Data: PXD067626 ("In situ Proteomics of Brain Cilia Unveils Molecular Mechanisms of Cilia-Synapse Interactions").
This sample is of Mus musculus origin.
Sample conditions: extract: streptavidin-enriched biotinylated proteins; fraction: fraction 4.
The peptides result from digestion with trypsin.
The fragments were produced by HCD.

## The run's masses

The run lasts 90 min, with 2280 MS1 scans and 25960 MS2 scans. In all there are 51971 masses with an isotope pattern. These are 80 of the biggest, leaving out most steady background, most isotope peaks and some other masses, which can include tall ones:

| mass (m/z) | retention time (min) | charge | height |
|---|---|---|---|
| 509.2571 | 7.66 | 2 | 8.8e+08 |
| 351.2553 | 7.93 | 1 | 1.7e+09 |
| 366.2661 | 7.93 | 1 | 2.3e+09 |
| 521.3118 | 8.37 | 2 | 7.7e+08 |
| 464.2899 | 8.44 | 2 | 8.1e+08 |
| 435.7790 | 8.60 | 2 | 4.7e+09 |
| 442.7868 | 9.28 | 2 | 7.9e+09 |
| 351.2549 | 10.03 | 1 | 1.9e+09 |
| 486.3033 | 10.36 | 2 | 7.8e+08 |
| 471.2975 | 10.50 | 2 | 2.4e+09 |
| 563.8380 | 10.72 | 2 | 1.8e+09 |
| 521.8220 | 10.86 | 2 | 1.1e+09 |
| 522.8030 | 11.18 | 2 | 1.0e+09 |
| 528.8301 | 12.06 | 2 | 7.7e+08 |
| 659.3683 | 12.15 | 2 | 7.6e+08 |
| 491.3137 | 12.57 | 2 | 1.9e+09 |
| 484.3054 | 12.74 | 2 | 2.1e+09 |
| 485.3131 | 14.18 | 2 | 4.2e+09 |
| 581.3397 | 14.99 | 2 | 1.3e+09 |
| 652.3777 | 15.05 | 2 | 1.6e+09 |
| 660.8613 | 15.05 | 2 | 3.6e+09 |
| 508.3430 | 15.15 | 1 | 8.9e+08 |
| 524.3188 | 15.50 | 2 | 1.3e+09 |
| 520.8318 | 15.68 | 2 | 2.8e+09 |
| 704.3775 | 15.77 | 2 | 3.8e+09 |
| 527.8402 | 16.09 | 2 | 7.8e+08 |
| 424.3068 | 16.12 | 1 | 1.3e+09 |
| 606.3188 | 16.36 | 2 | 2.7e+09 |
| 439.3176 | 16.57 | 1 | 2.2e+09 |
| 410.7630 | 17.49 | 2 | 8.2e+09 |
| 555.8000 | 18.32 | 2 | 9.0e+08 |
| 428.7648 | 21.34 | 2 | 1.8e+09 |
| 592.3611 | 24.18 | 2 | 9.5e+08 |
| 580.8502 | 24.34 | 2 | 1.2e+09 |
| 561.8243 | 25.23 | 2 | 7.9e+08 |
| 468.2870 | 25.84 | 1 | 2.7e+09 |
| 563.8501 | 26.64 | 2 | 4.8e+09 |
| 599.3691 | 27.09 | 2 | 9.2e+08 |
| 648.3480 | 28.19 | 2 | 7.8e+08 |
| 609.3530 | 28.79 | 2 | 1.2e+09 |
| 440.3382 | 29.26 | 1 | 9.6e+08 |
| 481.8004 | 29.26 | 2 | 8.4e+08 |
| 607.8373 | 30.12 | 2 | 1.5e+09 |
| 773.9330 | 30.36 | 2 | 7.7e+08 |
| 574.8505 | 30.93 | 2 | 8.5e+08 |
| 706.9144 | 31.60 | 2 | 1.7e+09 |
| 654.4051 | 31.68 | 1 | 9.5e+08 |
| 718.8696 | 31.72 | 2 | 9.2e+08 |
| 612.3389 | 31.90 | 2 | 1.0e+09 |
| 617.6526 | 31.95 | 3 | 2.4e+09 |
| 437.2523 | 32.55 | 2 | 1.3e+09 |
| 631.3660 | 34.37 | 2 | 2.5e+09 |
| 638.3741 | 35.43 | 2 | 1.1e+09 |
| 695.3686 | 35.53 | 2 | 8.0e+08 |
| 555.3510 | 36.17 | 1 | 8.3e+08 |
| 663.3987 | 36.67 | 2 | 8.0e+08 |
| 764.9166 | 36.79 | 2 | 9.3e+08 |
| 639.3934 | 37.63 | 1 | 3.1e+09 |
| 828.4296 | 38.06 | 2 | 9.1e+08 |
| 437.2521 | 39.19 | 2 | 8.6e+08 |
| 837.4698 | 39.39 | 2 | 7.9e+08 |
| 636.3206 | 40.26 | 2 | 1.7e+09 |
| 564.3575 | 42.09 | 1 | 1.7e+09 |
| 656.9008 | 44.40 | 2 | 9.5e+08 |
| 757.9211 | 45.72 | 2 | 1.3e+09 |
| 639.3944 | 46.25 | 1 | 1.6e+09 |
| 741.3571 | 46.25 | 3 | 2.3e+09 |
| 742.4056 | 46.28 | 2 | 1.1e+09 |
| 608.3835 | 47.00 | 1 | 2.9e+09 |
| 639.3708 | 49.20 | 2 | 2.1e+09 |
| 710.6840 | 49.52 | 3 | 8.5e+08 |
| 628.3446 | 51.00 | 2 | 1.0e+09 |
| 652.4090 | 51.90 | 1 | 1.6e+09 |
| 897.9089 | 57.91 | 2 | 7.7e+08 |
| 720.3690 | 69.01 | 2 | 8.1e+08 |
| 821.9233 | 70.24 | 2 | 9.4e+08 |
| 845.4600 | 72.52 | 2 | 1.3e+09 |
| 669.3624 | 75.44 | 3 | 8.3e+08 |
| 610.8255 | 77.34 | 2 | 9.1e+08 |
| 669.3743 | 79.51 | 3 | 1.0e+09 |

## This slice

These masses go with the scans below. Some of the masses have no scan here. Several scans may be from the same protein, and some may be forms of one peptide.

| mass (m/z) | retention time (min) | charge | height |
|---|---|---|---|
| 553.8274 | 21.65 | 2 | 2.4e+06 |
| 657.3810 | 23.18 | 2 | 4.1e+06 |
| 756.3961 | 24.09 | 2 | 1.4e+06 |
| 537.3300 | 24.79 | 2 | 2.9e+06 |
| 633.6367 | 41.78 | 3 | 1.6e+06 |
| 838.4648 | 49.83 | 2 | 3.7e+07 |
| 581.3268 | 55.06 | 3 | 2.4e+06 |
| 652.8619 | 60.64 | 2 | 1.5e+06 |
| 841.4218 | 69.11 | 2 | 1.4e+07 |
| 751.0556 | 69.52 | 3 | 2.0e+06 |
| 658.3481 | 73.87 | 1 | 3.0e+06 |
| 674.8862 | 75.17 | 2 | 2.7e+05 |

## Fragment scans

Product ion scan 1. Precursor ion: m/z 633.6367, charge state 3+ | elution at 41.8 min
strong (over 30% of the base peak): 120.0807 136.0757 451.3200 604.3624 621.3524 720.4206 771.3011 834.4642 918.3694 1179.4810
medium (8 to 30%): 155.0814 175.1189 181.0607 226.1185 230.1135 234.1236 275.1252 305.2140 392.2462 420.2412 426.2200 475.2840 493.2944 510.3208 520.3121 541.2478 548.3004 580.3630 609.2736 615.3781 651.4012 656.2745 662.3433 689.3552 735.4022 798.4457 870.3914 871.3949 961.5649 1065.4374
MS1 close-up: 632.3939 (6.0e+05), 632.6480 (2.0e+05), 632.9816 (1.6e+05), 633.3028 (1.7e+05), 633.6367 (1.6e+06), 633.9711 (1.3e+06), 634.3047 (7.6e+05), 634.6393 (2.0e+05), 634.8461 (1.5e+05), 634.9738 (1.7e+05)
Fragment assignments: imm F = 120.0807 | y1 = 175.1189 | int TQ = 230.1135 | intact tag = 305.2140 | b1 = 392.2462 | y3 = 426.2200 | b2-H2O = 475.2840 | b2 = 493.2944 | y4 = 541.2478 | b3 = 621.3524 | y5 = 656.2745 | b4 = 720.4206 | y6 = 771.3011 | b5 = 834.4642 | y7 = 918.3694 | y8 = 1065.4374 | y9 = 1179.4810
Suggested sequence: (+304.21)-STQVNFFDDDNHR (0.99)

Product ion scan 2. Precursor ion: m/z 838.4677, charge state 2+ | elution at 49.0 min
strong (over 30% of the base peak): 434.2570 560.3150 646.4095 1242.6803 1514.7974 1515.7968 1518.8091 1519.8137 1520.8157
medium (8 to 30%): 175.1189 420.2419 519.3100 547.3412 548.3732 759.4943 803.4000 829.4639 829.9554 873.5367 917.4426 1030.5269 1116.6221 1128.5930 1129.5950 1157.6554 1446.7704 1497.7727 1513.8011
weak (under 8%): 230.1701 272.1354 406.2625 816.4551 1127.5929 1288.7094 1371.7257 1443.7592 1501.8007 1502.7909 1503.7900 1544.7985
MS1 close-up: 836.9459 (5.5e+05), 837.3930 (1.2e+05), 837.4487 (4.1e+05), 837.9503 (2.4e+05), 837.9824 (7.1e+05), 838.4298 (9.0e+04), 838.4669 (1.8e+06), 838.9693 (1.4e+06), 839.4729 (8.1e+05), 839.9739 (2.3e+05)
Fragment assignments: y1 = 175.1189 | y2-NH3 = 272.1354 | a1 = 406.2625 | b1 = 434.2570 | b2 = 547.3412 | y5 = 560.3150 | b3 = 646.4095 | b4 = 759.4943 | y8 = 803.4000 | p-H2O^2 = 829.4639 | p-NH3^2 = 829.9554 | b5 = 873.5367 | y9 = 917.4426 | y10 = 1030.5269 | b8 = 1116.6221 | y11 = 1129.5950 | y12 = 1242.6803 | b10 = 1288.7094
Suggested sequence: (+304.21)-ELVLNGADTAVNR (0.99)

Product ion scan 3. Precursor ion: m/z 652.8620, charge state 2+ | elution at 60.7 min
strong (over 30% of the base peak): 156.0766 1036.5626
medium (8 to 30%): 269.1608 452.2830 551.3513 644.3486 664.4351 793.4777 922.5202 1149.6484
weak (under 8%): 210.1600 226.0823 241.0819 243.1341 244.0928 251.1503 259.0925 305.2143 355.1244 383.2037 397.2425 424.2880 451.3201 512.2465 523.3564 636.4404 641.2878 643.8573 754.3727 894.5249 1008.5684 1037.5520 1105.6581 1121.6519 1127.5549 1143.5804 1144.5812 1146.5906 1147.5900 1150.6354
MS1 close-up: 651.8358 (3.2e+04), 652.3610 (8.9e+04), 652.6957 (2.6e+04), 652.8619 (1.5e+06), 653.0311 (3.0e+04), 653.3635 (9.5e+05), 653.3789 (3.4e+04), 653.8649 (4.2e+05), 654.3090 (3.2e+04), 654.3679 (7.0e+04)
Fragment assignments: y1 = 156.0766 | int EN-H2O = 226.0823 | int EE-H2O = 241.0819 | int IE = 243.1341 | int EN = 244.0928 | y2-H2O = 251.1503 | int EE = 259.0925 | y2 = 269.1608 | intact tag = 305.2143 | y3 = 383.2037 | a1 = 424.2880 | b1 = 452.2830 | y4 = 512.2465 | a2 = 523.3564 | b2 = 551.3513 | a3 = 636.4404 | y5 = 641.2878 | p-H2O^2 = 643.8573 | p-NH3^2 = 644.3486 | b3 = 664.4351 | y6 = 754.3727 | b4 = 793.4777 | a5 = 894.5249 | b5 = 922.5202 | a6 = 1008.5684 | b6 = 1036.5626 | a7 = 1121.6519 | b7 = 1149.6484
Suggested sequence: (+304.21)-FVIEENLH (0.99)

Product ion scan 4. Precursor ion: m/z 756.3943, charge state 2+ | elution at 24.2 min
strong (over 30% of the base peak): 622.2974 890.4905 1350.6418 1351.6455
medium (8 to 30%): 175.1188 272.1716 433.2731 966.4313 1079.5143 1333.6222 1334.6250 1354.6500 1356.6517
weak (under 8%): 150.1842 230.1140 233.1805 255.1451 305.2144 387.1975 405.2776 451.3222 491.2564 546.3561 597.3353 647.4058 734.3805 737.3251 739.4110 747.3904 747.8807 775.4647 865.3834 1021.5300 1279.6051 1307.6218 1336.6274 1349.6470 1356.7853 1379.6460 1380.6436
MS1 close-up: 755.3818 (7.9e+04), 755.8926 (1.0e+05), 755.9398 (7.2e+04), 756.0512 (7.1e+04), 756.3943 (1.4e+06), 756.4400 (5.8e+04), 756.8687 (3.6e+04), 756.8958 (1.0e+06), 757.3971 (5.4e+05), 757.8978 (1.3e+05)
Fragment assignments: y1 = 175.1188 | int TQ = 230.1140 | intact tag = 305.2144 | y3-NH3 = 387.1975 | a1 = 405.2776 | b1 = 433.2731 | y4 = 491.2564 | b2 = 546.3561 | y5 = 622.2974 | b3 = 647.4058 | y6 = 737.3251 | p-H2O^2 = 747.3904 | p-NH3^2 = 747.8807 | b4 = 775.4647 | y7 = 865.3834 | b5 = 890.4905 | y8 = 966.4313 | b6 = 1021.5300 | y9 = 1079.5143
Suggested sequence: (+304.21)-QLTQDMSTQR (0.99)

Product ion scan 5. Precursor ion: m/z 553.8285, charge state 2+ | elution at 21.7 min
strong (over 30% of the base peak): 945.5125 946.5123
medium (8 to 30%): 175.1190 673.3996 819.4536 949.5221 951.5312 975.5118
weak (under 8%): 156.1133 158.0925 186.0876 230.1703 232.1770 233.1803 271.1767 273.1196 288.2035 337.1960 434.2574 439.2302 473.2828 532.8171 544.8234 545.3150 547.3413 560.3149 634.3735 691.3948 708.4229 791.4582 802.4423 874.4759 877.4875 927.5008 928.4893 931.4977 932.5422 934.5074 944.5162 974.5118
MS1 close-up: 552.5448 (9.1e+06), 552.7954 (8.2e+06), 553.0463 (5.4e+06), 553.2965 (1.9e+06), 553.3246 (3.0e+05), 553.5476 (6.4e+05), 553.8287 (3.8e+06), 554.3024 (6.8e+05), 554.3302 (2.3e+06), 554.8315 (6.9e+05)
Fragment assignments: y1-NH3 = 158.0925 | y1 = 175.1190 | y2-NH3 = 271.1767 | int SGQ = 273.1196 | y2 = 288.2035 | b1 = 434.2574 | y4 = 473.2828 | p-H2O^2 = 544.8234 | p-NH3^2 = 545.3150 | b2 = 547.3413 | y5 = 560.3149 | b3 = 634.3735 | y6 = 673.3996 | b4 = 691.3948 | a5 = 791.4582 | b5 = 819.4536 | b6 = 932.5422
Suggested sequence: (+304.21)-EISGQLR (0.99)

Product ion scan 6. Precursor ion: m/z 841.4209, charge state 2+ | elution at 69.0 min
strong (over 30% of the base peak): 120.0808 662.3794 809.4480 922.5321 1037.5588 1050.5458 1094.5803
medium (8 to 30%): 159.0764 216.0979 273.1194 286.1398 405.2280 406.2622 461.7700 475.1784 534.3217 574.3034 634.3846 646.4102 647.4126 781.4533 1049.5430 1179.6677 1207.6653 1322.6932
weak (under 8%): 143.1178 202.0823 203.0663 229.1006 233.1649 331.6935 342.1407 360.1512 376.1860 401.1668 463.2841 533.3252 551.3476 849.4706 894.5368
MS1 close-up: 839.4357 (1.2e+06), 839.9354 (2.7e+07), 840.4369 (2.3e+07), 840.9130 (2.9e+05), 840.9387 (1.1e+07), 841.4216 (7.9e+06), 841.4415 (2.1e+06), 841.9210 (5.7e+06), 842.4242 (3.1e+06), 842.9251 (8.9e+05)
Fragment assignments: no assignments
Suggested sequence: no confident match

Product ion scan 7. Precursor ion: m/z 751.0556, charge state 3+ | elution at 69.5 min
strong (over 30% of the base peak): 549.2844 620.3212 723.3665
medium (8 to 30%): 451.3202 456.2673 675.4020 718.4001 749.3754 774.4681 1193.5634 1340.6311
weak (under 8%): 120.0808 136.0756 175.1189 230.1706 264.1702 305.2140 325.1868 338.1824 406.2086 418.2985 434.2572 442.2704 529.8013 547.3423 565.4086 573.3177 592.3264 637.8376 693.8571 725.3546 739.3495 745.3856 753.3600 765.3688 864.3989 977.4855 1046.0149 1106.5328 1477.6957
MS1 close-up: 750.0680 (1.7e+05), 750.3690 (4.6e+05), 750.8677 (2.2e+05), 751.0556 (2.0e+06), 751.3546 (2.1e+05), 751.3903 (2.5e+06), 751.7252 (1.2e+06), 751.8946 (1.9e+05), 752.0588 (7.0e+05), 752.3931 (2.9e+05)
Fragment assignments: imm F = 120.0808 | y1 = 175.1189 | intact tag = 305.2140 | b1 = 418.2985 | b5^2 = 456.2673 | b6^2 = 529.8013 | b2 = 547.3423 | b7^2 = 573.3177 | b8^2 = 637.8376 | b3 = 675.4020 | y13^2 = 739.3495 | p-NH3^3 = 745.3856 | y7 = 749.3754 | b4 = 774.4681 | y8 = 864.3989 | y9 = 977.4855 | y10 = 1106.5328 | y11 = 1193.5634 | y12 = 1340.6311 | y13 = 1477.6957
Suggested sequence: (+304.21)-LEQVHFSELDGSLESTR (0.99)

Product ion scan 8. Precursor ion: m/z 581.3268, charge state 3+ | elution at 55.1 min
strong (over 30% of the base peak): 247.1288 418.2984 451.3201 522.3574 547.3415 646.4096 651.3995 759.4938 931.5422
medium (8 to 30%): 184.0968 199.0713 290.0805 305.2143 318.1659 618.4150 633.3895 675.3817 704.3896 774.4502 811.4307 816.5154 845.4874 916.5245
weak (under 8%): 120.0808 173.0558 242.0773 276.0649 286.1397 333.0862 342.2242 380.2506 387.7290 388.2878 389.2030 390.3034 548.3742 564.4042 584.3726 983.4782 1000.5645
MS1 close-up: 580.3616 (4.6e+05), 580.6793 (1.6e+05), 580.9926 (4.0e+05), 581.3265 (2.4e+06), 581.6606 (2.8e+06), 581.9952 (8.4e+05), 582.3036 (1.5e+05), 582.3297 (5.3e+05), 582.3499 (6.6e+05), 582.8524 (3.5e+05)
Fragment assignments: int GD = 173.0558 | int DC(+57.02) = 276.0649 | int IGD = 286.1397 | int C(+57.02)E = 290.0805 | intact tag = 305.2143 | int GDC(+57.02) = 333.0862 | a1 = 390.3034 | b1 = 418.2984 | y1 = 451.3201 | y2 = 522.3574 | b2 = 547.3415 | a3 = 618.4150 | y3-H2O = 633.3895 | b3 = 646.4096 | y3 = 651.3995 | b4 = 759.4938 | y4 = 811.4307 | b5 = 816.5154 | b6 = 931.5422 | y6 = 983.4782
Suggested sequence: (+304.21)-IEVIGDC(+57.02)EAK(+304.21) (0.99)

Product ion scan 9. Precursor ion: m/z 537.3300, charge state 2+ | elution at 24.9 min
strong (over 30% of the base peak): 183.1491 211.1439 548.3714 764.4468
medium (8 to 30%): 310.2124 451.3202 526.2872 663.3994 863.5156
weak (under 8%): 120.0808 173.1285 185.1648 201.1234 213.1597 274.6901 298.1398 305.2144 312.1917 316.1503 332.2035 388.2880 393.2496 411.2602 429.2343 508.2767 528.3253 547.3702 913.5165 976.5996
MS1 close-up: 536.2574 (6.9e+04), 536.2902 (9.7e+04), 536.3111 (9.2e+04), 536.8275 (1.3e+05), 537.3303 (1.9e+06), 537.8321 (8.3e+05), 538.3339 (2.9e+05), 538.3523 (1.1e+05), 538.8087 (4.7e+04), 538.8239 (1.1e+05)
Fragment assignments: int TV-CO = 173.1285 | a2 = 183.1491 | int TV = 201.1234 | b2 = 211.1439 | int TVD-H2O = 298.1398 | intact tag = 305.2144 | b3 = 312.1917 | int TVD = 316.1503 | b4-H2O = 393.2496 | b4 = 411.2602 | y1 = 451.3202 | b5-H2O = 508.2767 | b5 = 526.2872 | p-H2O^2 = 528.3253 | y2 = 548.3714 | y3 = 663.3994 | y5 = 863.5156
Suggested sequence: LPTVDPK(+304.21) (0.70)

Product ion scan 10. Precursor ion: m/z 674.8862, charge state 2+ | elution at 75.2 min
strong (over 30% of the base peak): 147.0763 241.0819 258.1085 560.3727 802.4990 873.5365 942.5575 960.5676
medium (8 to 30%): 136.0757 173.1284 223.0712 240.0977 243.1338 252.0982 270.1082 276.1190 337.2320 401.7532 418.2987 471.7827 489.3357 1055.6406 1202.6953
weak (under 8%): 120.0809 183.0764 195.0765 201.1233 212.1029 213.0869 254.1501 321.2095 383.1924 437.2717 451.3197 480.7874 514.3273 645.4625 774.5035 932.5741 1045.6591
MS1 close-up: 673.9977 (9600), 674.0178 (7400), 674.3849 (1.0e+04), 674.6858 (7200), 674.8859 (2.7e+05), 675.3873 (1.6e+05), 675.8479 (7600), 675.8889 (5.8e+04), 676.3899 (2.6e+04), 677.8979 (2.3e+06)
Fragment assignments: y1 = 147.0763 | int SI-CO = 173.1284 | int SI = 201.1233 | int LE = 243.1338 | y2-H2O = 258.1085 | y2 = 276.1190 | b1 = 418.2987 | b2 = 489.3357 | b3 = 560.3727 | a5 = 774.5035 | b5 = 802.4990 | b6 = 873.5365 | a7 = 932.5741 | b7-H2O = 942.5575 | b7 = 960.5676 | b8-H2O = 1055.6406 | b9 = 1202.6953
Suggested sequence: (+304.21)-LAALEASIEQ (0.99)

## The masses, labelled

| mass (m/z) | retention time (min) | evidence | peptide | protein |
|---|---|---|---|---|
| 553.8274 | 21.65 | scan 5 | (+304.21)-EISGQLR | Smg1 |
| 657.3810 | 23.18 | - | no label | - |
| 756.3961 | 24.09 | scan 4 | (+304.21)-QLTQDMSTQR | Smg1 |
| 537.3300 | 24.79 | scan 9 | LPTVDPK(+304.21) (uncertain) | - |
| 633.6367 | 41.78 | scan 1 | (+304.21)-STQVNFFDDDNHR | Smg1 |
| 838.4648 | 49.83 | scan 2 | (+304.21)-ELVLNGADTAVNR | Herc4 |
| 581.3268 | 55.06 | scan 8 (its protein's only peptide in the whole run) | (+304.21)-IEVIGDC(+57.02)EAK(+304.21) | Nars2 (rests on one peptide) |
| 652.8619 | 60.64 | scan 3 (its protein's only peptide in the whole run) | (+304.21)-FVIEENLH | Ncbp1 (rests on one peptide) |
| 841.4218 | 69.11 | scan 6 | no label | - |
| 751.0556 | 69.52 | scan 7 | (+304.21)-LEQVHFSELDGSLESTR | Sacs |
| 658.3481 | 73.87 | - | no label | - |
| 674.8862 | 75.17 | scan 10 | (+304.21)-LAALEASIEQ | Smg1 |

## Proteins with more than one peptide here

- Scans 1, 4, 5 and 10: 4 peptides of Serine/threonine-protein kinase SMG1 (Smg1, Q8BKX6). These scans cover residues 1536-1542, 3000-3012, 3247-3256 and 3375-3384 of its 3658 residues.